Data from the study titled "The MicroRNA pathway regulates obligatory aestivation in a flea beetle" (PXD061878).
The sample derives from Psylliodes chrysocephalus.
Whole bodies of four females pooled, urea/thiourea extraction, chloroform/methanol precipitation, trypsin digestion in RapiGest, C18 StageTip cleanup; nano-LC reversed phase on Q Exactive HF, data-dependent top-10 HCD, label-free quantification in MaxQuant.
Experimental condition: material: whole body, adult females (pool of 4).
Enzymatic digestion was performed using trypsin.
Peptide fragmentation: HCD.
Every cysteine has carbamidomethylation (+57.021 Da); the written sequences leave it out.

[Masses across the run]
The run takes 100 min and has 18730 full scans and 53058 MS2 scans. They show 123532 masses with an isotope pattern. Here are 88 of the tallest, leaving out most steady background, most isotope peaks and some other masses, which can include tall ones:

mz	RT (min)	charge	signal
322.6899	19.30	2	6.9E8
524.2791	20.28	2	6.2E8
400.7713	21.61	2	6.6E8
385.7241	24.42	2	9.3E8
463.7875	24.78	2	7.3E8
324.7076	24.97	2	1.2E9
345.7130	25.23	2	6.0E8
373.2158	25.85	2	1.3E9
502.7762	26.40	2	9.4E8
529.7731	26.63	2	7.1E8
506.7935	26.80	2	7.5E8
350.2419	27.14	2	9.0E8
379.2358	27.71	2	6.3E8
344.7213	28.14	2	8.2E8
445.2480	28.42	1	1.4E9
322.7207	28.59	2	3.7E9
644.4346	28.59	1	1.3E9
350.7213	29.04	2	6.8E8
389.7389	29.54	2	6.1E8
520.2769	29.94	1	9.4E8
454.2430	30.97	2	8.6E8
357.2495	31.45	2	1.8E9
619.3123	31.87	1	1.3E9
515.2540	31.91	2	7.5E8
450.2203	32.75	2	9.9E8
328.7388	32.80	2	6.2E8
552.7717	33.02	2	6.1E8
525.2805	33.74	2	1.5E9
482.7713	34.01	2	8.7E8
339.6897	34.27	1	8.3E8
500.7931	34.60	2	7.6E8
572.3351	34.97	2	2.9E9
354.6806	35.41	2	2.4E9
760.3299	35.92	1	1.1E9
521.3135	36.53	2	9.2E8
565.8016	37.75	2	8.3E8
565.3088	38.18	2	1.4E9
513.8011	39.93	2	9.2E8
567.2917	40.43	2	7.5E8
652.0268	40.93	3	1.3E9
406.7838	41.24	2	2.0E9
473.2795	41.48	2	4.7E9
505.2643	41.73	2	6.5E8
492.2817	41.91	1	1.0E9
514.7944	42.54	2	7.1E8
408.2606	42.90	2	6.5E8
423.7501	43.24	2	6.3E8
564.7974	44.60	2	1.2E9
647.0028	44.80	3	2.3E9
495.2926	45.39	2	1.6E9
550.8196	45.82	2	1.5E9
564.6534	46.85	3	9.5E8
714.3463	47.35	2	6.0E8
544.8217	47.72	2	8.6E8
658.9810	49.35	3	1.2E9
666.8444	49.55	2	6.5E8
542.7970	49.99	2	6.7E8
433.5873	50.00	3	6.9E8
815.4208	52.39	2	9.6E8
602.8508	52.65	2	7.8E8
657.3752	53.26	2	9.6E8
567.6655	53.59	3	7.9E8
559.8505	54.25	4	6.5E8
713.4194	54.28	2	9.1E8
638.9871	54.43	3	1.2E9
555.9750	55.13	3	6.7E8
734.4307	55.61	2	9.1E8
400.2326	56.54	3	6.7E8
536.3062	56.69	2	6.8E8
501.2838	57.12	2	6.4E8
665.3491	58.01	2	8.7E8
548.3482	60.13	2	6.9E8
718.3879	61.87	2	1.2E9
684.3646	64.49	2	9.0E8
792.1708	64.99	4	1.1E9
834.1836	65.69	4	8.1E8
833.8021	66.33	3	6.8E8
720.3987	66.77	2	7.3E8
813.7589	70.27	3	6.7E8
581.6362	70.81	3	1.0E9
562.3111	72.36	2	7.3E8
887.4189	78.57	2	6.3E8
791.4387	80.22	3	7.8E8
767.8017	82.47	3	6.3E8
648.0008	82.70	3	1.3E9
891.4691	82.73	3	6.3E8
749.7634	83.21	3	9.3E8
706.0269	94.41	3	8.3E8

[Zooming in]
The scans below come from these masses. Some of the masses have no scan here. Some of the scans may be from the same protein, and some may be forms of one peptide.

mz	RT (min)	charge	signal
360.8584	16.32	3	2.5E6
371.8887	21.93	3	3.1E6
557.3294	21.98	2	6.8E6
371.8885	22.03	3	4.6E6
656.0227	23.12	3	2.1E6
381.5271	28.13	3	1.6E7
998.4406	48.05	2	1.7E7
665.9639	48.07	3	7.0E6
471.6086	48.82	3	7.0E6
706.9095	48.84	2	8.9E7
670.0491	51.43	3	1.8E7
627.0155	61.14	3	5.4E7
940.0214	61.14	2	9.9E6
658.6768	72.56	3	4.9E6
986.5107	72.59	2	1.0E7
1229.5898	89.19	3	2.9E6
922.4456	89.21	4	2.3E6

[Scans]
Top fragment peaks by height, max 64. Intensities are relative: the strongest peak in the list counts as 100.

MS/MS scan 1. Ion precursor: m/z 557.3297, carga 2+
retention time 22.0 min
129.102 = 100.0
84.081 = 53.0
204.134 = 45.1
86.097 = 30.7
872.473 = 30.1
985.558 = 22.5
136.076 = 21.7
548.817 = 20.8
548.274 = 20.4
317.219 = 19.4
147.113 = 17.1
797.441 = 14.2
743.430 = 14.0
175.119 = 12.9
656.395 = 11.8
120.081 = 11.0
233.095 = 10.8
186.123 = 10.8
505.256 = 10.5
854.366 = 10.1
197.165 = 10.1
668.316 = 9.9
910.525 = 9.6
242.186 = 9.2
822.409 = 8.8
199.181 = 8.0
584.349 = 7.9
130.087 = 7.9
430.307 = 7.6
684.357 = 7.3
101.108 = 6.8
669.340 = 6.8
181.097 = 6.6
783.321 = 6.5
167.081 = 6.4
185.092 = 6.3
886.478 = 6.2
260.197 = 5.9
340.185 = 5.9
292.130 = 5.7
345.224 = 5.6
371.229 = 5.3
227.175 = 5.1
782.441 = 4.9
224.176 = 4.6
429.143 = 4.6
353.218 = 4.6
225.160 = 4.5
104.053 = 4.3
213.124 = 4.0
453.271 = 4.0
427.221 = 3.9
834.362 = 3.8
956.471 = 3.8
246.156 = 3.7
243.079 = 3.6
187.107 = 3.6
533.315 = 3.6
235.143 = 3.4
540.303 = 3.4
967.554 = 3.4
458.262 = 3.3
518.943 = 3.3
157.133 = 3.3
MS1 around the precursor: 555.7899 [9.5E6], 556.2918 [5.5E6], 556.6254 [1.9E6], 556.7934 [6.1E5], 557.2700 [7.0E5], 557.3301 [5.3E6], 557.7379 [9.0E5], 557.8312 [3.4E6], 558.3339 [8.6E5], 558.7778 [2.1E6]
Putative peptide: KLESPEIIGK, probability 99%
From: Uncharacterized protein (PSYICH_LOCUS14928, A0A9P0GMS7)
Assignments:
129.102 = 100.0 "y1-H2O"
84.081 = 53.0 "imm(K-NH3)"
204.134 = 45.1 "y2"
86.097 = 30.7 "imm(L/I)"
872.473 = 30.1 "y8"
985.558 = 22.5 "y9"
136.076 = 21.7 "unknown"
548.817 = 20.8 "precursor-NH3^2"
548.274 = 20.4 "unknown"
317.219 = 19.4 "y3"
147.113 = 17.1 "y1"
797.441 = 14.2 "b7"
743.430 = 14.0 "y7"
175.119 = 12.9 "unknown"
656.395 = 11.8 "y6"
120.081 = 11.0 "unknown"
233.095 = 10.8 "unknown"
186.123 = 10.8 "y2-H2O"
505.256 = 10.5 "unknown"
854.366 = 10.1 "unknown"
197.165 = 10.1 "unknown"
668.316 = 9.9 "unknown"
910.525 = 9.6 "b8"
242.186 = 9.2 "b2"
822.409 = 8.8 "unknown"
199.181 = 8.0 "internal II-CO"
584.349 = 7.9 "unknown"
130.087 = 7.9 "y1-NH3"
430.307 = 7.6 "y4"
684.357 = 7.3 "b6"
101.108 = 6.8 "a1"
669.340 = 6.8 "unknown"
181.097 = 6.6 "unknown"
783.321 = 6.5 "unknown"
167.081 = 6.4 "internal SP-H2O"
185.092 = 6.3 "internal SP"
886.478 = 6.2 "unknown"
260.197 = 5.9 "unknown"
340.185 = 5.9 "internal PEI"
292.130 = 5.7 "unknown"
345.224 = 5.6 "unknown"
371.229 = 5.3 "b3"
227.175 = 5.1 "internal II"
782.441 = 4.9 "unknown"
224.176 = 4.6 "b2-H2O"
429.143 = 4.6 "unknown"
353.218 = 4.6 "b3-H2O"
225.160 = 4.5 "b2-NH3"
104.053 = 4.3 "unknown"
213.124 = 4.0 "unknown"
453.271 = 4.0 "internal PEII"
427.221 = 3.9 "internal LESP"
834.362 = 3.8 "unknown"
956.471 = 3.8 "unknown"
246.156 = 3.7 "unknown"
243.079 = 3.6 "unknown"
187.107 = 3.6 "y2-NH3"
533.315 = 3.6 "unknown"
235.143 = 3.4 "unknown"
540.303 = 3.4 "unknown"
967.554 = 3.4 "b9"
458.262 = 3.3 "b4"
518.943 = 3.3 "unknown"
157.133 = 3.3 "unknown"

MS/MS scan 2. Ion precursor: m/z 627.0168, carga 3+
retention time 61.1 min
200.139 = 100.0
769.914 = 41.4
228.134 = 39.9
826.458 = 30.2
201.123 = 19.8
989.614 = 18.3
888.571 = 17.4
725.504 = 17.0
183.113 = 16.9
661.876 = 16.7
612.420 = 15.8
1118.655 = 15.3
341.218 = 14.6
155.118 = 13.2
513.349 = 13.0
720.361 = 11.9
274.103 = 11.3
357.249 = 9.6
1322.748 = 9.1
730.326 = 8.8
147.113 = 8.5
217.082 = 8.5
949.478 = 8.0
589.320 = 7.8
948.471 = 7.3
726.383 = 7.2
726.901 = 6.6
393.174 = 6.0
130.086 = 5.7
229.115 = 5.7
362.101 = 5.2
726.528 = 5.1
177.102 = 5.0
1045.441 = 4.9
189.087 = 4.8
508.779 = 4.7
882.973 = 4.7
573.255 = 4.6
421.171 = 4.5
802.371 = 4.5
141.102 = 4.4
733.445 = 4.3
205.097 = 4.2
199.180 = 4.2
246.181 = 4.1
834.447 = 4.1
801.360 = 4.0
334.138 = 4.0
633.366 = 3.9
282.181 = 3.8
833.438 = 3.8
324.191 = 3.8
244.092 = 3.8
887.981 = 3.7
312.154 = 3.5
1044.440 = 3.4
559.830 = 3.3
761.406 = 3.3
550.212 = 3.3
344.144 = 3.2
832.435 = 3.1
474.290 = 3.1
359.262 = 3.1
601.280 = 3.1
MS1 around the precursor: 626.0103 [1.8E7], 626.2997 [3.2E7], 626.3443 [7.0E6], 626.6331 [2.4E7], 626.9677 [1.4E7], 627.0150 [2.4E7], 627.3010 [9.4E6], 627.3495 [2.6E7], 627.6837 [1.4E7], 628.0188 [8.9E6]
Putative peptide: NLISEGFETYIVRPIK, probability 99%
From: Uncharacterized protein (PSYICH_LOCUS14928, A0A9P0GMS7)
Assignments:
200.139 = 100.0 "a2"
769.914 = 41.4 "y13^2"
228.134 = 39.9 "b2"
826.458 = 30.2 "y14^2"
201.123 = 19.8 "internal IS"
989.614 = 18.3 "y8"
888.571 = 17.4 "y7"
725.504 = 17.0 "y6"
183.113 = 16.9 "internal IS-H2O"
661.876 = 16.7 "y11^2"
612.420 = 15.8 "y5"
1118.655 = 15.3 "y9"
341.218 = 14.6 "b3"
155.118 = 13.2 "unknown"
513.349 = 13.0 "y4"
720.361 = 11.9 "unknown"
274.103 = 11.3 "internal SEG"
357.249 = 9.6 "y3"
1322.748 = 9.1 "y11"
730.326 = 8.8 "unknown"
147.113 = 8.5 "y1"
217.082 = 8.5 "internal SE"
949.478 = 8.0 "unknown"
589.320 = 7.8 "unknown"
948.471 = 7.3 "unknown"
726.383 = 7.2 "unknown"
726.901 = 6.6 "unknown"
393.174 = 6.0 "unknown"
130.086 = 5.7 "y1-NH3"
229.115 = 5.7 "unknown"
362.101 = 5.2 "unknown"
726.528 = 5.1 "unknown"
177.102 = 5.0 "internal GF-CO"
1045.441 = 4.9 "unknown"
189.087 = 4.8 "internal SE-CO"
508.779 = 4.7 "unknown"
882.973 = 4.7 "unknown"
573.255 = 4.6 "unknown"
421.171 = 4.5 "internal SEGF"
802.371 = 4.5 "unknown"
141.102 = 4.4 "unknown"
733.445 = 4.3 "unknown"
205.097 = 4.2 "internal GF"
199.180 = 4.2 "unknown"
246.181 = 4.1 "unknown"
834.447 = 4.1 "unknown"
801.360 = 4.0 "unknown"
334.138 = 4.0 "internal EGF"
633.366 = 3.9 "y10^2"
282.181 = 3.8 "unknown"
833.438 = 3.8 "unknown"
324.191 = 3.8 "b3-NH3"
244.092 = 3.8 "unknown"
887.981 = 3.7 "unknown"
312.154 = 3.5 "unknown"
1044.440 = 3.4 "unknown"
559.830 = 3.3 "y9^2"
761.406 = 3.3 "y13-NH3^2"
550.212 = 3.3 "unknown"
344.144 = 3.2 "unknown"
832.435 = 3.1 "unknown"
474.290 = 3.1 "unknown"
359.262 = 3.1 "unknown"
601.280 = 3.1 "unknown"

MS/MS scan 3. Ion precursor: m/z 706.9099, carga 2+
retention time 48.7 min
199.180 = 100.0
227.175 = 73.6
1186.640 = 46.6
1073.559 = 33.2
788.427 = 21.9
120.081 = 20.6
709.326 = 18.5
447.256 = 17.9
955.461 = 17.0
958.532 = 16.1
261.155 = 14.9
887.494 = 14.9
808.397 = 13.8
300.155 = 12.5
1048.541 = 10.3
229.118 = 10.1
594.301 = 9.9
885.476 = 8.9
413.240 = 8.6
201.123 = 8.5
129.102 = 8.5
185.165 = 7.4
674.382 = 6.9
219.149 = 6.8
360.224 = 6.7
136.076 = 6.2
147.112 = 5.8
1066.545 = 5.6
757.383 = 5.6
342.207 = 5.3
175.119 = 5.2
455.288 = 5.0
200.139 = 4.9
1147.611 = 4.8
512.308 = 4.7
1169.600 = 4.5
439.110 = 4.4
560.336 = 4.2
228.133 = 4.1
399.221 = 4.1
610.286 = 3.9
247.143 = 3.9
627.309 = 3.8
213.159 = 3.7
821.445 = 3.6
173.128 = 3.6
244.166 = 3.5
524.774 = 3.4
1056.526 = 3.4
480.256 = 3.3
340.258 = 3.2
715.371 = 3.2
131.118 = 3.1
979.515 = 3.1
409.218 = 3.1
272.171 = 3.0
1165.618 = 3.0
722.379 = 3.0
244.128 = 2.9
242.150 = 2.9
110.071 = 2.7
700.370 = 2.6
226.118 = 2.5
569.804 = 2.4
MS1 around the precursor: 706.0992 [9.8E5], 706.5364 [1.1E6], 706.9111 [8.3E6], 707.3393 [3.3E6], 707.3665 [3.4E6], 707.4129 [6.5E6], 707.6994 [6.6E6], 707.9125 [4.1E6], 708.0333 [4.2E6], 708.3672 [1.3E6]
Putative peptide: IIIDAVNNLSVNK, probability 99%
From: Uncharacterized protein (PSYICH_LOCUS14928, A0A9P0GMS7)
Assignments:
199.180 = 100.0 "a2"
227.175 = 73.6 "b2"
1186.640 = 46.6 "y11"
1073.559 = 33.2 "y10"
788.427 = 21.9 "y7"
120.081 = 20.6 "unknown"
709.326 = 18.5 "unknown"
447.256 = 17.9 "y4"
955.461 = 17.0 "unknown"
958.532 = 16.1 "y9"
261.155 = 14.9 "y2"
887.494 = 14.9 "y8"
808.397 = 13.8 "unknown"
300.155 = 12.5 "internal IDA"
1048.541 = 10.3 "unknown"
229.118 = 10.1 "internal ID"
594.301 = 9.9 "unknown"
885.476 = 8.9 "unknown"
413.240 = 8.6 "internal IIDA"
201.123 = 8.5 "internal LS"
129.102 = 8.5 "y1-H2O"
185.165 = 7.4 "unknown"
674.382 = 6.9 "y6"
219.149 = 6.8 "unknown"
360.224 = 6.7 "y3"
136.076 = 6.2 "unknown"
147.112 = 5.8 "y1"
1066.545 = 5.6 "unknown"
757.383 = 5.6 "unknown"
342.207 = 5.3 "unknown"
175.119 = 5.2 "unknown"
455.288 = 5.0 "b4"
200.139 = 4.9 "internal NL-CO"
1147.611 = 4.8 "unknown"
512.308 = 4.7 "unknown"
1169.600 = 4.5 "unknown"
439.110 = 4.4 "unknown"
560.336 = 4.2 "y5"
228.133 = 4.1 "internal NL"
399.221 = 4.1 "internal IDAV"
610.286 = 3.9 "unknown"
247.143 = 3.9 "unknown"
627.309 = 3.8 "unknown"
213.159 = 3.7 "unknown"
821.445 = 3.6 "unknown"
173.128 = 3.6 "internal LS-CO"
244.166 = 3.5 "unknown"
524.774 = 3.4 "unknown"
1056.526 = 3.4 "y10-NH3"
480.256 = 3.3 "unknown"
340.258 = 3.2 "b3"
715.371 = 3.2 "unknown"
131.118 = 3.1 "unknown"
979.515 = 3.1 "unknown"
409.218 = 3.1 "unknown"
272.171 = 3.0 "unknown"
1165.618 = 3.0 "unknown"
722.379 = 3.0 "unknown"
244.128 = 2.9 "y2-NH3"
242.150 = 2.9 "unknown"
110.071 = 2.7 "unknown"
700.370 = 2.6 "unknown"
226.118 = 2.5 "unknown"
569.804 = 2.4 "unknown"

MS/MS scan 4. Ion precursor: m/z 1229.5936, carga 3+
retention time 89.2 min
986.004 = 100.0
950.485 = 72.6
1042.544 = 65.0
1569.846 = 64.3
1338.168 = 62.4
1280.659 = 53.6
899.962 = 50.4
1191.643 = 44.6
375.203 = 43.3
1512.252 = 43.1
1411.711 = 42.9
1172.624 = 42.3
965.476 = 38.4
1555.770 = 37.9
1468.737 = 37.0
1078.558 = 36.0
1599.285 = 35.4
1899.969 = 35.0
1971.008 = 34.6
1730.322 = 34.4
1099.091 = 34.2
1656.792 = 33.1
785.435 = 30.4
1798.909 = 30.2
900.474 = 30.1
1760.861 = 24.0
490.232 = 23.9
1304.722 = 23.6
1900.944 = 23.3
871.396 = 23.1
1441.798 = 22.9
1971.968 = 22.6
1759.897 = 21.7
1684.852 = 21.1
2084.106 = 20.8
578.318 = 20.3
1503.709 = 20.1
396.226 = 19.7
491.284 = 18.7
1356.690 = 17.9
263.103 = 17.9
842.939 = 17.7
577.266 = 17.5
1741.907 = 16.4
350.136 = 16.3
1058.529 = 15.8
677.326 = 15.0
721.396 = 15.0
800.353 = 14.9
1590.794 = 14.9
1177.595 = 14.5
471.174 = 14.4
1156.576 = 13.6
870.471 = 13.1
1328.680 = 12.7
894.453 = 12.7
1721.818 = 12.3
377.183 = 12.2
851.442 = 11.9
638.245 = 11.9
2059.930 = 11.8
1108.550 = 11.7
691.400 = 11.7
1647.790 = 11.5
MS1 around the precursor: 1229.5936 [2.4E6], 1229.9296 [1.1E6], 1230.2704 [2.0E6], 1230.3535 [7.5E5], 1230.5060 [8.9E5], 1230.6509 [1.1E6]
Putative peptide: NIFDSSSNFDTDFLLATGGN[Deamidated]GAHLLLNCLSGSSLK, probability 98%
From: Uncharacterized protein (PSYICH_LOCUS14928, A0A9P0GMS7)
Assignments:
986.004 = 100.0 "y20^2"
950.485 = 72.6 "y19^2"
1042.544 = 65.0 "y21^2"
1569.846 = 64.3 "y15"
1338.168 = 62.4 "y26^2"
1280.659 = 53.6 "y25^2"
899.962 = 50.4 "y18^2"
1191.643 = 44.6 "y11"
375.203 = 43.3 "b3"
1512.252 = 43.1 "y29^2"
1411.711 = 42.9 "y27^2"
1172.624 = 42.3 "y23^2"
965.476 = 38.4 "y9"
1555.770 = 37.9 "y30^2"
1468.737 = 37.0 "y28^2"
1078.558 = 36.0 "y10"
1599.285 = 35.4 "y31^2"
1899.969 = 35.0 "y19"
1971.008 = 34.6 "y20"
1730.322 = 34.4 "y33^2"
1099.091 = 34.2 "y22^2"
1656.792 = 33.1 "y32^2"
785.435 = 30.4 "y15^2"
1798.909 = 30.2 "y18"
900.474 = 30.1 "unknown"
1760.861 = 24.0 "unknown"
490.232 = 23.9 "b4"
1304.722 = 23.6 "y12"
1900.944 = 23.3 "unknown"
871.396 = 23.1 "unknown"
1441.798 = 22.9 "y13"
1971.968 = 22.6 "unknown"
1759.897 = 21.7 "unknown"
1684.852 = 21.1 "y16"
2084.106 = 20.8 "y21"
578.318 = 20.3 "y6"
1503.709 = 20.1 "y29-NH3^2"
396.226 = 19.7 "unknown"
491.284 = 18.7 "y5"
1356.690 = 17.9 "unknown"
263.103 = 17.9 "internal FD"
842.939 = 17.7 "y16^2"
577.266 = 17.5 "b5"
1741.907 = 16.4 "y17"
350.136 = 16.3 "internal FDS"
1058.529 = 15.8 "unknown"
677.326 = 15.0 "unknown"
721.396 = 15.0 "y13^2"
800.353 = 14.9 "unknown"
1590.794 = 14.9 "unknown"
1177.595 = 14.5 "unknown"
471.174 = 14.4 "unknown"
1156.576 = 13.6 "unknown"
870.471 = 13.1 "unknown"
1328.680 = 12.7 "unknown"
894.453 = 12.7 "unknown"
1721.818 = 12.3 "y33-NH3^2"
377.183 = 12.2 "unknown"
851.442 = 11.9 "y8"
638.245 = 11.9 "unknown"
2059.930 = 11.8 "unknown"
1108.550 = 11.7 "unknown"
691.400 = 11.7 "y7"
1647.790 = 11.5 "y32-H2O^2"

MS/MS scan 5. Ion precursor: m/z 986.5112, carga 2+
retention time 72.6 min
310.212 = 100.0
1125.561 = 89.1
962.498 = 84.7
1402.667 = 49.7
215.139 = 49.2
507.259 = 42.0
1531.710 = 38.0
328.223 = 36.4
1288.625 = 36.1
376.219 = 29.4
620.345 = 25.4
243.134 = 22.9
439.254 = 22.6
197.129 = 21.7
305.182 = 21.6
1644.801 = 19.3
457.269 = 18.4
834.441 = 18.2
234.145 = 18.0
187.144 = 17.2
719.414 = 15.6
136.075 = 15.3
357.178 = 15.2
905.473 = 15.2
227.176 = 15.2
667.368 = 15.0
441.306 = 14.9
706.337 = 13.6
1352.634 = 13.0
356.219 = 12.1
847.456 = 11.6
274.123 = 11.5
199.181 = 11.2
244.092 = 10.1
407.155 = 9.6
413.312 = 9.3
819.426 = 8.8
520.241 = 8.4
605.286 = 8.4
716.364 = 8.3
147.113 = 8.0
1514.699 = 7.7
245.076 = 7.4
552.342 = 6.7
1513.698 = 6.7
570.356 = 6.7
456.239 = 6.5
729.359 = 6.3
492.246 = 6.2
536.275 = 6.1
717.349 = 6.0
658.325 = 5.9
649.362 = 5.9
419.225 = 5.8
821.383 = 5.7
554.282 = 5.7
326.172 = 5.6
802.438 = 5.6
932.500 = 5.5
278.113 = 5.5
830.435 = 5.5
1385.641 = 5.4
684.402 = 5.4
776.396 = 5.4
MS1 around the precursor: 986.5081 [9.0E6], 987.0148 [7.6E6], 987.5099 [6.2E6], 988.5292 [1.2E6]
Putative peptide: LTILENYYGADVIMAASK, probability 99%
From: Uncharacterized protein (PSYICH_LOCUS14928, A0A9P0GMS7)
Assignments:
310.212 = 100.0 "b3-H2O"
1125.561 = 89.1 "y11"
962.498 = 84.7 "y10"
1402.667 = 49.7 "y13"
215.139 = 49.2 "b2"
507.259 = 42.0 "y5"
1531.710 = 38.0 "y14"
328.223 = 36.4 "b3"
1288.625 = 36.1 "y12"
376.219 = 29.4 "y4"
620.345 = 25.4 "y6"
243.134 = 22.9 "internal LE"
439.254 = 22.6 "unknown"
197.129 = 21.7 "b2-H2O"
305.182 = 21.6 "y3"
1644.801 = 19.3 "y15"
457.269 = 18.4 "internal TILE"
834.441 = 18.2 "y8"
234.145 = 18.0 "y2"
187.144 = 17.2 "a2"
719.414 = 15.6 "y7"
136.075 = 15.3 "imm(Y)"
357.178 = 15.2 "internal LEN"
905.473 = 15.2 "y9"
227.176 = 15.2 "internal IL"
667.368 = 15.0 "b6-NH3"
441.306 = 14.9 "b4"
706.337 = 13.6 "unknown"
1352.634 = 13.0 "unknown"
356.219 = 12.1 "internal ILE"
847.456 = 11.6 "b7"
274.123 = 11.5 "internal MAA"
199.181 = 11.2 "internal IL-CO"
244.092 = 10.1 "internal EN"
407.155 = 9.6 "internal ENY"
413.312 = 9.3 "a4"
819.426 = 8.8 "unknown"
520.241 = 8.4 "internal LENY"
605.286 = 8.4 "unknown"
716.364 = 8.3 "unknown"
147.113 = 8.0 "y1"
1514.699 = 7.7 "y14-H2O+i"
245.076 = 7.4 "unknown"
552.342 = 6.7 "b5-H2O"
1513.698 = 6.7 "y14-H2O"
570.356 = 6.7 "unknown"
456.239 = 6.5 "unknown"
729.359 = 6.3 "unknown"
492.246 = 6.2 "unknown"
536.275 = 6.1 "unknown"
717.349 = 6.0 "unknown"
658.325 = 5.9 "unknown"
649.362 = 5.9 "unknown"
419.225 = 5.8 "unknown"
821.383 = 5.7 "unknown"
554.282 = 5.7 "y11-H2O^2"
326.172 = 5.6 "unknown"
802.438 = 5.6 "unknown"
932.500 = 5.5 "unknown"
278.113 = 5.5 "internal NY"
830.435 = 5.5 "b7-NH3"
1385.641 = 5.4 "y13-NH3"
684.402 = 5.4 "unknown"
776.396 = 5.4 "unknown"

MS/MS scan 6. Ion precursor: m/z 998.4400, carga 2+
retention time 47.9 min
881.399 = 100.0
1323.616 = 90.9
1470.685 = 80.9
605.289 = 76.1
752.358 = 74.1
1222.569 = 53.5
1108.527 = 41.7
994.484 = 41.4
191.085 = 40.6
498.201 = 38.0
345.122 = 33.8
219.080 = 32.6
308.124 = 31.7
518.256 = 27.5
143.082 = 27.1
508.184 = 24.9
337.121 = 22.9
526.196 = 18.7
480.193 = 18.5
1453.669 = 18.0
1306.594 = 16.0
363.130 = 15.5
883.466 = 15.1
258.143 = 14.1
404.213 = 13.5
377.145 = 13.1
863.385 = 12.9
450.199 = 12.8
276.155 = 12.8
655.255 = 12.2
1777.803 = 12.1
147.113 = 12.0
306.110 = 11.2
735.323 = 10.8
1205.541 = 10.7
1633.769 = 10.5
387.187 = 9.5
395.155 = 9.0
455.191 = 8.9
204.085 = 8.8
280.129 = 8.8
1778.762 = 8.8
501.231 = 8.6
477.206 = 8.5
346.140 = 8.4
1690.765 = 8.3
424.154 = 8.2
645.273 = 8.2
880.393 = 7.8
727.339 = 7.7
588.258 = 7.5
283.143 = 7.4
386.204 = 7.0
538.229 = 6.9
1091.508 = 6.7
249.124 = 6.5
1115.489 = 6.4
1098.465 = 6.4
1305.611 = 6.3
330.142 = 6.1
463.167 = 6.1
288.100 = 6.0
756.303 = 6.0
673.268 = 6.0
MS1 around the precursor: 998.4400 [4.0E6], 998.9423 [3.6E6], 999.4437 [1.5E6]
Putative peptide: SMSGYFTNNIEFSNQEK, probability 99%
From: Uncharacterized protein (PSYICH_LOCUS14928, A0A9P0GMS7)
Assignments:
881.399 = 100.0 "y7"
1323.616 = 90.9 "y11"
1470.685 = 80.9 "y12"
605.289 = 76.1 "y5"
752.358 = 74.1 "y6"
1222.569 = 53.5 "y10"
1108.527 = 41.7 "y9"
994.484 = 41.4 "y8"
191.085 = 40.6 "a2"
498.201 = 38.0 "a5"
345.122 = 33.8 "b4-H2O"
219.080 = 32.6 "b2"
308.124 = 31.7 "internal SGY"
518.256 = 27.5 "y4"
143.082 = 27.1 "unknown"
508.184 = 24.9 "b5-H2O"
337.121 = 22.9 "unknown"
526.196 = 18.7 "b5"
480.193 = 18.5 "unknown"
1453.669 = 18.0 "y12-NH3"
1306.594 = 16.0 "y11-NH3"
363.130 = 15.5 "b4"
883.466 = 15.1 "unknown"
258.143 = 14.1 "y2-H2O"
404.213 = 13.5 "y3"
377.145 = 13.1 "unknown"
863.385 = 12.9 "y7-H2O"
450.199 = 12.8 "unknown"
276.155 = 12.8 "y2"
655.255 = 12.2 "b6-H2O"
1777.803 = 12.1 "y15"
147.113 = 12.0 "y1"
306.110 = 11.2 "b3"
735.323 = 10.8 "y6-NH3"
1205.541 = 10.7 "y10-NH3"
1633.769 = 10.5 "unknown"
387.187 = 9.5 "y3-NH3"
395.155 = 9.0 "unknown"
455.191 = 8.9 "internal SGYF"
204.085 = 8.8 "unknown"
280.129 = 8.8 "unknown"
1778.762 = 8.8 "unknown"
501.231 = 8.6 "y4-NH3"
477.206 = 8.5 "internal FTNN"
346.140 = 8.4 "unknown"
1690.765 = 8.3 "y14"
424.154 = 8.2 "unknown"
645.273 = 8.2 "a6"
880.393 = 7.8 "y15-H2O^2"
727.339 = 7.7 "y12-NH3^2"
588.258 = 7.5 "y5-NH3"
283.143 = 7.4 "unknown"
386.204 = 7.0 "y3-H2O"
538.229 = 6.9 "unknown"
1091.508 = 6.7 "y9-NH3"
249.124 = 6.5 "internal FT"
1115.489 = 6.4 "b10"
1098.465 = 6.4 "b10-NH3"
1305.611 = 6.3 "y11-H2O"
330.142 = 6.1 "internal TNN"
463.167 = 6.1 "unknown"
288.100 = 6.0 "b3-H2O"
756.303 = 6.0 "b7-H2O"
673.268 = 6.0 "b6"

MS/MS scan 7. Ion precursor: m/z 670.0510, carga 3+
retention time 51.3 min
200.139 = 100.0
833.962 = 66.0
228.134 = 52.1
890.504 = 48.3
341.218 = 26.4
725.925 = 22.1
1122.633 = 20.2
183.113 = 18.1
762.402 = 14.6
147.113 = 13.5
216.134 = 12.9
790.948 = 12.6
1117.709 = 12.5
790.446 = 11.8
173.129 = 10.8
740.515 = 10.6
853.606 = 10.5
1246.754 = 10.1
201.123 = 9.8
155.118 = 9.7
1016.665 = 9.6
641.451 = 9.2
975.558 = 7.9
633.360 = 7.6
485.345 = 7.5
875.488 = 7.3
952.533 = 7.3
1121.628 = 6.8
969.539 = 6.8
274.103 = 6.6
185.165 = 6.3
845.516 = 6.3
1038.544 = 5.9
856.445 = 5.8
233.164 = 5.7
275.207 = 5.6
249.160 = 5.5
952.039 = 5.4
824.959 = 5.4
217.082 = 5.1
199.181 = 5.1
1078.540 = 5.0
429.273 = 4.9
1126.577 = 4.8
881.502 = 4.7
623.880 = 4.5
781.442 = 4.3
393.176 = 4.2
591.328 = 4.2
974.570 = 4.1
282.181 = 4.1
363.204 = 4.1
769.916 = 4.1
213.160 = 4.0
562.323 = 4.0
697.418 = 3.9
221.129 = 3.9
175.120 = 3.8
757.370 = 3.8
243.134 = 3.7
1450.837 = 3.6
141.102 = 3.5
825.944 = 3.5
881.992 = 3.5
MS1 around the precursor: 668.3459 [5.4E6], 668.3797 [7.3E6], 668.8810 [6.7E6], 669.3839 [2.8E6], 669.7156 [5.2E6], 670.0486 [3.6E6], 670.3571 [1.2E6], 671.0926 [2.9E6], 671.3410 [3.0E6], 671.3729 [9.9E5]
Putative peptide: NLISEGFETYIVRPIKK picked at isotope +1, probability 99%
From: Uncharacterized protein (PSYICH_LOCUS14928, A0A9P0GMS7)
Assignments:
200.139 = 100.0 "a2"
833.962 = 66.0 "y14^2"
228.134 = 52.1 "b2"
890.504 = 48.3 "y15^2"
341.218 = 26.4 "b3"
725.925 = 22.1 "y12^2"
1122.633 = 20.2 "unknown"
183.113 = 18.1 "internal IS-H2O"
762.402 = 14.6 "unknown"
147.113 = 13.5 "y1"
216.134 = 12.9 "unknown"
790.948 = 12.6 "y13^2+i"
1117.709 = 12.5 "y9"
790.446 = 11.8 "y13^2"
173.129 = 10.8 "internal IS-CO"
740.515 = 10.6 "y6"
853.606 = 10.5 "y7"
1246.754 = 10.1 "y10"
201.123 = 9.8 "internal IS"
155.118 = 9.7 "unknown"
1016.665 = 9.6 "y8"
641.451 = 9.2 "y5"
975.558 = 7.9 "unknown"
633.360 = 7.6 "unknown"
485.345 = 7.5 "y4"
875.488 = 7.3 "unknown"
952.533 = 7.3 "unknown"
1121.628 = 6.8 "unknown"
969.539 = 6.8 "unknown"
274.103 = 6.6 "internal SEG"
185.165 = 6.3 "internal IV-CO"
845.516 = 6.3 "unknown"
1038.544 = 5.9 "unknown"
856.445 = 5.8 "unknown"
233.164 = 5.7 "unknown"
275.207 = 5.6 "y2"
249.160 = 5.5 "unknown"
952.039 = 5.4 "unknown"
824.959 = 5.4 "y14-H2O^2"
217.082 = 5.1 "internal SE"
199.181 = 5.1 "unknown"
1078.540 = 5.0 "unknown"
429.273 = 4.9 "unknown"
1126.577 = 4.8 "unknown"
881.502 = 4.7 "y15-H2O^2"
623.880 = 4.5 "y10^2"
781.442 = 4.3 "y13-H2O^2"
393.176 = 4.2 "unknown"
591.328 = 4.2 "unknown"
974.570 = 4.1 "unknown"
282.181 = 4.1 "unknown"
363.204 = 4.1 "unknown"
769.916 = 4.1 "unknown"
213.160 = 4.0 "internal IV"
562.323 = 4.0 "unknown"
697.418 = 3.9 "y11^2"
221.129 = 3.9 "unknown"
175.120 = 3.8 "unknown"
757.370 = 3.8 "unknown"
243.134 = 3.7 "unknown"
1450.837 = 3.6 "y12"
141.102 = 3.5 "unknown"
825.944 = 3.5 "unknown"
881.992 = 3.5 "y15-NH3^2"

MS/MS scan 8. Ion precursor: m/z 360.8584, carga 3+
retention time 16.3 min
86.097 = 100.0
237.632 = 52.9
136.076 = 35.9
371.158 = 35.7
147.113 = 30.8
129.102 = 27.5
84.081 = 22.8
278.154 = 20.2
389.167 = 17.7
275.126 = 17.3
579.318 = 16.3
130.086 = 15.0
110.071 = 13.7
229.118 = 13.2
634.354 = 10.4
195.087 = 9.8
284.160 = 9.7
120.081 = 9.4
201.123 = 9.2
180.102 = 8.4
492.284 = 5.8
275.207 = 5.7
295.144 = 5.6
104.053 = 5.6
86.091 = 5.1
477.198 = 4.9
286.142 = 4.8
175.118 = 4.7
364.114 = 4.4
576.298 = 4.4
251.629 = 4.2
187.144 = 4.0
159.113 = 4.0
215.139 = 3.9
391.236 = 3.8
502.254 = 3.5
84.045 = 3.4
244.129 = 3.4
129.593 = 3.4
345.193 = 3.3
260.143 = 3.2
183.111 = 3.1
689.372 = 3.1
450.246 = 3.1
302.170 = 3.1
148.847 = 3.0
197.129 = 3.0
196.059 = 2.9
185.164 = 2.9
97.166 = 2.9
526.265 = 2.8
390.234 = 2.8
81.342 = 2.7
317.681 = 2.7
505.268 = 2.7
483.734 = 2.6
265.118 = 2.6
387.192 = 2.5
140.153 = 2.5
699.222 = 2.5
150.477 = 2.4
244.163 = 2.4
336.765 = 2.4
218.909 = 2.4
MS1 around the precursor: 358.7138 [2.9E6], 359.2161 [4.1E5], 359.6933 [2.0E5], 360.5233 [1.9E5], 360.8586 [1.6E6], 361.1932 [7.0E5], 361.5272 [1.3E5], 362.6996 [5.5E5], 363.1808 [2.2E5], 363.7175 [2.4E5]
Putative peptide: HHNISTIMK, probability 99%
From: Uncharacterized protein (PSYICH_LOCUS14928, A0A9P0GMS7)
Assignments:
86.097 = 100.0 "imm(L/I)"
237.632 = 52.9 "unknown"
136.076 = 35.9 "unknown"
371.158 = 35.7 "b3-H2O"
147.113 = 30.8 "y1"
129.102 = 27.5 "y1-H2O"
84.081 = 22.8 "imm(K-NH3)"
278.154 = 20.2 "y2"
389.167 = 17.7 "b3"
275.126 = 17.3 "b2"
579.318 = 16.3 "y5"
130.086 = 15.0 "y1-NH3"
110.071 = 13.7 "imm(H)"
229.118 = 13.2 "unknown"
634.354 = 10.4 "unknown"
195.087 = 9.8 "b3^2"
284.160 = 9.7 "internal IST-H2O"
120.081 = 9.4 "unknown"
201.123 = 9.2 "internal IS"
180.102 = 8.4 "unknown"
492.284 = 5.8 "y4"
275.207 = 5.7 "unknown"
295.144 = 5.6 "b5^2"
104.053 = 5.6 "imm(M)"
86.091 = 5.1 "unknown"
477.198 = 4.9 "unknown"
286.142 = 4.8 "b5-H2O^2"
175.118 = 4.7 "unknown"
364.114 = 4.4 "unknown"
576.298 = 4.4 "unknown"
251.629 = 4.2 "b4^2"
187.144 = 4.0 "internal TI-CO"
159.113 = 4.0 "unknown"
215.139 = 3.9 "internal TI"
391.236 = 3.8 "y3"
502.254 = 3.5 "b4"
84.045 = 3.4 "unknown"
244.129 = 3.4 "unknown"
129.593 = 3.4 "unknown"
345.193 = 3.3 "unknown"
260.143 = 3.2 "y2-H2O"
183.111 = 3.1 "internal IS-H2O"
689.372 = 3.1 "unknown"
450.246 = 3.1 "unknown"
302.170 = 3.1 "internal IST"
148.847 = 3.0 "unknown"
197.129 = 3.0 "internal TI-H2O"
196.059 = 2.9 "unknown"
185.164 = 2.9 "unknown"
97.166 = 2.9 "unknown"
526.265 = 2.8 "unknown"
390.234 = 2.8 "unknown"
81.342 = 2.7 "unknown"
317.681 = 2.7 "unknown"
505.268 = 2.7 "unknown"
483.734 = 2.6 "unknown"
265.118 = 2.6 "unknown"
387.192 = 2.5 "unknown"
140.153 = 2.5 "unknown"
699.222 = 2.5 "unknown"
150.477 = 2.4 "unknown"
244.163 = 2.4 "unknown"
336.765 = 2.4 "unknown"
218.909 = 2.4 "unknown"

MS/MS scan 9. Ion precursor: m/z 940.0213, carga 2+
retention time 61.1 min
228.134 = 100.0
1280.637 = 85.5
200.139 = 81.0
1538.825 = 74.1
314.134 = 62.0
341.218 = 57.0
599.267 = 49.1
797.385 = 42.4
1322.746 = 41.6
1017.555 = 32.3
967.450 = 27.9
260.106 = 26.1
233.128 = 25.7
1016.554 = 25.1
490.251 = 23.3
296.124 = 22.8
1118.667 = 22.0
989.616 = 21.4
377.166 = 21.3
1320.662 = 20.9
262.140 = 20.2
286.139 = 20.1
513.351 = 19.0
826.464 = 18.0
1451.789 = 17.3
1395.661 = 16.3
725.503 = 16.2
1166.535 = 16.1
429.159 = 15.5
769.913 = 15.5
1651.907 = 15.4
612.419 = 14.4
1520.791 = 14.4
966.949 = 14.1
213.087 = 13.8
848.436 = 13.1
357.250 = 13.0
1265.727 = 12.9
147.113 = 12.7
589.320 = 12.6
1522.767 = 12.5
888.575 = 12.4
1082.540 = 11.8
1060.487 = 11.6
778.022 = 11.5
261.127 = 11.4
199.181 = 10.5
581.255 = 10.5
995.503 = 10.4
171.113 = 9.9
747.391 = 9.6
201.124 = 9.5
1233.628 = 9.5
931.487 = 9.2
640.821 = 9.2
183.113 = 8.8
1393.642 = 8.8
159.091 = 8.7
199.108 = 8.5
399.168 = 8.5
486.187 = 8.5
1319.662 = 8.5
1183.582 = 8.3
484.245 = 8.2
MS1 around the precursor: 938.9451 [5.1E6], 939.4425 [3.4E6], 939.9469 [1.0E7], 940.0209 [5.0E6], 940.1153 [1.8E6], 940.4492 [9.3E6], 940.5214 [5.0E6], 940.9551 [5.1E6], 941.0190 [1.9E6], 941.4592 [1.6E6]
The same neutral mass as scan 2, at another charge and at about the same time. Recurring here: that scan's y5, y6, y7, y8, y9, y11, y13^2 and y14^2.
Putative peptide: NLISEGFETYIVRPIK, probability 99%
From: Uncharacterized protein (PSYICH_LOCUS14928, A0A9P0GMS7)
Assignments:
228.134 = 100.0 "b2"
1280.637 = 85.5 "unknown"
200.139 = 81.0 "a2"
1538.825 = 74.1 "y13"
314.134 = 62.0 "unknown"
341.218 = 57.0 "b3"
599.267 = 49.1 "unknown"
797.385 = 42.4 "unknown"
1322.746 = 41.6 "y11"
1017.555 = 32.3 "unknown"
967.450 = 27.9 "unknown"
260.106 = 26.1 "unknown"
233.128 = 25.7 "unknown"
1016.554 = 25.1 "unknown"
490.251 = 23.3 "unknown"
296.124 = 22.8 "unknown"
1118.667 = 22.0 "y9"
989.616 = 21.4 "y8"
377.166 = 21.3 "unknown"
1320.662 = 20.9 "unknown"
262.140 = 20.2 "unknown"
286.139 = 20.1 "unknown"
513.351 = 19.0 "y4"
826.464 = 18.0 "y14^2"
1451.789 = 17.3 "y12"
1395.661 = 16.3 "unknown"
725.503 = 16.2 "y6"
1166.535 = 16.1 "unknown"
429.159 = 15.5 "unknown"
769.913 = 15.5 "y13^2"
1651.907 = 15.4 "y14"
612.419 = 14.4 "y5"
1520.791 = 14.4 "unknown"
966.949 = 14.1 "unknown"
213.087 = 13.8 "unknown"
848.436 = 13.1 "unknown"
357.250 = 13.0 "y3"
1265.727 = 12.9 "y10"
147.113 = 12.7 "y1"
589.320 = 12.6 "unknown"
1522.767 = 12.5 "unknown"
888.575 = 12.4 "y7"
1082.540 = 11.8 "unknown"
1060.487 = 11.6 "unknown"
778.022 = 11.5 "unknown"
261.127 = 11.4 "unknown"
199.181 = 10.5 "unknown"
581.255 = 10.5 "unknown"
995.503 = 10.4 "unknown"
171.113 = 9.9 "unknown"
747.391 = 9.6 "unknown"
201.124 = 9.5 "internal IS"
1233.628 = 9.5 "unknown"
931.487 = 9.2 "unknown"
640.821 = 9.2 "unknown"
183.113 = 8.8 "internal IS-H2O"
1393.642 = 8.8 "unknown"
159.091 = 8.7 "unknown"
199.108 = 8.5 "unknown"
399.168 = 8.5 "unknown"
486.187 = 8.5 "unknown"
1319.662 = 8.5 "unknown"
1183.582 = 8.3 "unknown"
484.245 = 8.2 "unknown"

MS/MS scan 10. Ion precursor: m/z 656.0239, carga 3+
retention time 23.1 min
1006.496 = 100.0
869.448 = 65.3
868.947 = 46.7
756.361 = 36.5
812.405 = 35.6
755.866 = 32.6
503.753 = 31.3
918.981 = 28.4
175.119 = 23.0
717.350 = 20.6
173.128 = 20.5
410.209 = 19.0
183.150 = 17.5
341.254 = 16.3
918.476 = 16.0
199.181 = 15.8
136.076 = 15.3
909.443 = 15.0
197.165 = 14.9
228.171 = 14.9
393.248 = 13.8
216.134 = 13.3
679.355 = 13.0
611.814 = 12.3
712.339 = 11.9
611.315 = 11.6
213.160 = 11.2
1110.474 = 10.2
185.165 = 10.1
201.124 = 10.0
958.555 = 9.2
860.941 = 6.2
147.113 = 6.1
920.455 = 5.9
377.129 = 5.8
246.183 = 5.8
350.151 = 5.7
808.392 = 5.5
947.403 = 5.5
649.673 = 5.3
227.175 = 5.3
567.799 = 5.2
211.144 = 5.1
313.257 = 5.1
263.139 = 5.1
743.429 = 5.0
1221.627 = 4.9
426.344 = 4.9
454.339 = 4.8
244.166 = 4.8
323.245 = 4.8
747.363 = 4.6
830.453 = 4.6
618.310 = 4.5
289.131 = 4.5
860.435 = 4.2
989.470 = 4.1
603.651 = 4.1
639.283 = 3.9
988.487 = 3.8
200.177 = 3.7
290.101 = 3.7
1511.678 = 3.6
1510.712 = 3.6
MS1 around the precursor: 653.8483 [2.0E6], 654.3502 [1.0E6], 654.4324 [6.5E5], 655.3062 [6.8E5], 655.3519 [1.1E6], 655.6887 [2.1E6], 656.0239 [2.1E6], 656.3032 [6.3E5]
Putative peptide: KVIISSDSKPTENYLNR picked at isotope +2, probability 99%
From: Uncharacterized protein (PSYICH_LOCUS14928, A0A9P0GMS7)
Assignments:
1006.496 = 100.0 "y8"
869.448 = 65.3 "y15^2+i"
868.947 = 46.7 "y15^2"
756.361 = 36.5 "y13^2+i"
812.405 = 35.6 "y14^2"
755.866 = 32.6 "y13^2"
503.753 = 31.3 "y8^2"
918.981 = 28.4 "y16^2+i"
175.119 = 23.0 "y1"
717.350 = 20.6 "unknown"
173.128 = 20.5 "internal IS-CO"
410.209 = 19.0 "unknown"
183.150 = 17.5 "unknown"
341.254 = 16.3 "b3"
918.476 = 16.0 "y16^2"
199.181 = 15.8 "internal II-CO"
136.076 = 15.3 "imm(Y)"
909.443 = 15.0 "y7"
197.165 = 14.9 "unknown"
228.171 = 14.9 "b2"
393.248 = 13.8 "unknown"
216.134 = 13.3 "internal SK"
679.355 = 13.0 "y5"
611.814 = 12.3 "y10^2+i"
712.339 = 11.9 "y12^2"
611.315 = 11.6 "y10^2"
213.160 = 11.2 "internal VI"
1110.474 = 10.2 "unknown"
185.165 = 10.1 "internal VI-CO"
201.124 = 10.0 "internal IS"
958.555 = 9.2 "b9"
860.941 = 6.2 "y15-NH3^2+i"
147.113 = 6.1 "unknown"
920.455 = 5.9 "unknown"
377.129 = 5.8 "internal SSDS"
246.183 = 5.8 "unknown"
350.151 = 5.7 "unknown"
808.392 = 5.5 "y6"
947.403 = 5.5 "unknown"
649.673 = 5.3 "precursor-NH3^3"
227.175 = 5.3 "internal II"
567.799 = 5.2 "y9^2"
211.144 = 5.1 "b2-NH3"
313.257 = 5.1 "a3"
263.139 = 5.1 "unknown"
743.429 = 5.0 "b7"
1221.627 = 4.9 "y10"
426.344 = 4.9 "a4"
454.339 = 4.8 "b4"
244.166 = 4.8 "unknown"
323.245 = 4.8 "b3-H2O"
747.363 = 4.6 "unknown"
830.453 = 4.6 "b8"
618.310 = 4.5 "unknown"
289.131 = 4.5 "unknown"
860.435 = 4.2 "y15-NH3^2"
989.470 = 4.1 "y8-NH3"
603.651 = 4.1 "unknown"
639.283 = 3.9 "unknown"
988.487 = 3.8 "y8-H2O"
200.177 = 3.7 "a2"
290.101 = 3.7 "internal SSD"
1511.678 = 3.6 "unknown"
1510.712 = 3.6 "y13"

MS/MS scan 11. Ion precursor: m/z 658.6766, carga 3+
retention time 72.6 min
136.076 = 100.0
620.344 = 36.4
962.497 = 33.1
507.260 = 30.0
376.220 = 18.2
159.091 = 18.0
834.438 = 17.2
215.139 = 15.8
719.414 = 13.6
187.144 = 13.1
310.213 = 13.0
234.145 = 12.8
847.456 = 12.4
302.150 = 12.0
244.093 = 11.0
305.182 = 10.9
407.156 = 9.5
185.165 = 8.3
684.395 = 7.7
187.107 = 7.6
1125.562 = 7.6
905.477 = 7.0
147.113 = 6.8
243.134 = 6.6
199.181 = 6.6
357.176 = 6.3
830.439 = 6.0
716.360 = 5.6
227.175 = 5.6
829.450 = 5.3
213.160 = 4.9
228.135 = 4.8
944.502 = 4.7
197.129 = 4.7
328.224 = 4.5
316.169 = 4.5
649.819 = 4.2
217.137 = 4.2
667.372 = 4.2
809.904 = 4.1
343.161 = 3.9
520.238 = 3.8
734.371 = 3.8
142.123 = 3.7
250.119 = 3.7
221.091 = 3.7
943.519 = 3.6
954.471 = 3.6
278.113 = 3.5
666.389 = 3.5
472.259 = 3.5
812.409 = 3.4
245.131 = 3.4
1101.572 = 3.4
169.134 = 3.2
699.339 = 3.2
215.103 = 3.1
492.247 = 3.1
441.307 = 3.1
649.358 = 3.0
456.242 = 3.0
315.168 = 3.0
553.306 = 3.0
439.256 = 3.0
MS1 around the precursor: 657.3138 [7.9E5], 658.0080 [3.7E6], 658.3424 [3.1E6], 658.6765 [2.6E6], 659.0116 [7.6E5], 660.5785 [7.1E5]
Putative peptide: LTILENYYGADVIMAASK picked at isotope +2, probability 99%
From: Uncharacterized protein (PSYICH_LOCUS14928, A0A9P0GMS7)
Assignments:
136.076 = 100.0 "imm(Y)"
620.344 = 36.4 "y6"
962.497 = 33.1 "y10"
507.260 = 30.0 "y5"
376.220 = 18.2 "y4"
159.091 = 18.0 "unknown"
834.438 = 17.2 "y8"
215.139 = 15.8 "b2"
719.414 = 13.6 "y7"
187.144 = 13.1 "a2"
310.213 = 13.0 "b3-H2O"
234.145 = 12.8 "y2"
847.456 = 12.4 "b7"
302.150 = 12.0 "unknown"
244.093 = 11.0 "internal EN"
305.182 = 10.9 "y3"
407.156 = 9.5 "internal ENY"
185.165 = 8.3 "internal VI-CO"
684.395 = 7.7 "b6"
187.107 = 7.6 "internal DV-CO"
1125.562 = 7.6 "y11"
905.477 = 7.0 "y9"
147.113 = 6.8 "y1"
243.134 = 6.6 "internal LE"
199.181 = 6.6 "internal IL-CO"
357.176 = 6.3 "internal LEN"
830.439 = 6.0 "unknown"
716.360 = 5.6 "unknown"
227.175 = 5.6 "internal IL"
829.450 = 5.3 "b7-H2O"
213.160 = 4.9 "internal VI"
228.135 = 4.8 "unknown"
944.502 = 4.7 "unknown"
197.129 = 4.7 "b2-H2O"
328.224 = 4.5 "b3"
316.169 = 4.5 "internal IMA"
649.819 = 4.2 "unknown"
217.137 = 4.2 "unknown"
667.372 = 4.2 "b6-NH3"
809.904 = 4.1 "unknown"
343.161 = 3.9 "internal GADV"
520.238 = 3.8 "internal LENY"
734.371 = 3.8 "unknown"
142.123 = 3.7 "unknown"
250.119 = 3.7 "internal NY-CO"
221.091 = 3.7 "internal YG"
943.519 = 3.6 "unknown"
954.471 = 3.6 "unknown"
278.113 = 3.5 "internal NY"
666.389 = 3.5 "b6-H2O"
472.259 = 3.5 "unknown"
812.409 = 3.4 "unknown"
245.131 = 3.4 "y5-H2O^2"
1101.572 = 3.4 "unknown"
169.134 = 3.2 "unknown"
699.339 = 3.2 "unknown"
215.103 = 3.1 "internal DV"
492.247 = 3.1 "unknown"
441.307 = 3.1 "b4"
649.358 = 3.0 "unknown"
456.242 = 3.0 "unknown"
315.168 = 3.0 "unknown"
553.306 = 3.0 "unknown"
439.256 = 3.0 "unknown"

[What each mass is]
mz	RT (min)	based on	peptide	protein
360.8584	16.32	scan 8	HHNISTIMK	Uncharacterized protein (A0A9P0GMS7)
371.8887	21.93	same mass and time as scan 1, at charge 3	KLESPEIIGK	Uncharacterized protein (A0A9P0GMS7)
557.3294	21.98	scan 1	KLESPEIIGK	Uncharacterized protein (A0A9P0GMS7)
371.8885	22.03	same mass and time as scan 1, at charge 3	KLESPEIIGK	Uncharacterized protein (A0A9P0GMS7)
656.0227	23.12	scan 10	KVIISSDSKPTENYLNR picked at isotope +2	Uncharacterized protein (A0A9P0GMS7)
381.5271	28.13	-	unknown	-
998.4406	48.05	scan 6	SMSGYFTNNIEFSNQEK	Uncharacterized protein (A0A9P0GMS7)
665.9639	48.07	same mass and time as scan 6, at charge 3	SMSGYFTNNIEFSNQEK	Uncharacterized protein (A0A9P0GMS7)
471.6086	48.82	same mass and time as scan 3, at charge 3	IIIDAVNNLSVNK	Uncharacterized protein (A0A9P0GMS7)
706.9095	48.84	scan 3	IIIDAVNNLSVNK	Uncharacterized protein (A0A9P0GMS7)
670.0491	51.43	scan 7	NLISEGFETYIVRPIKK picked at isotope +1	Uncharacterized protein (A0A9P0GMS7)
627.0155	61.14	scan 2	NLISEGFETYIVRPIK	Uncharacterized protein (A0A9P0GMS7)
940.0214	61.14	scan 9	NLISEGFETYIVRPIK	Uncharacterized protein (A0A9P0GMS7)
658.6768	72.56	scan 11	LTILENYYGADVIMAASK picked at isotope +2	Uncharacterized protein (A0A9P0GMS7)
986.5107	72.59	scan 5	LTILENYYGADVIMAASK	Uncharacterized protein (A0A9P0GMS7)
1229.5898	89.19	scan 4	NIFDSSSNFDTDFLLATGGN[Deamidated]GAHLLLNCLSGSSLK	Uncharacterized protein (A0A9P0GMS7)
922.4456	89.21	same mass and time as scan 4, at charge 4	NIFDSSSNFDTDFLLATGGN[Deamidated]GAHLLLNCLSGSSLK	Uncharacterized protein (A0A9P0GMS7)

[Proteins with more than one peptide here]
- Scans 1, 2, 3, 4, 5, 6, 7, 8, 9, 10 and 11: 9 peptides of Uncharacterized protein (PSYICH_LOCUS14928, A0A9P0GMS7). These scans cover residues 1508-1542, 1600-1616, 1621-1652, 1693-1709, 1711-1728 and 1799-1815 of its 2132 residues.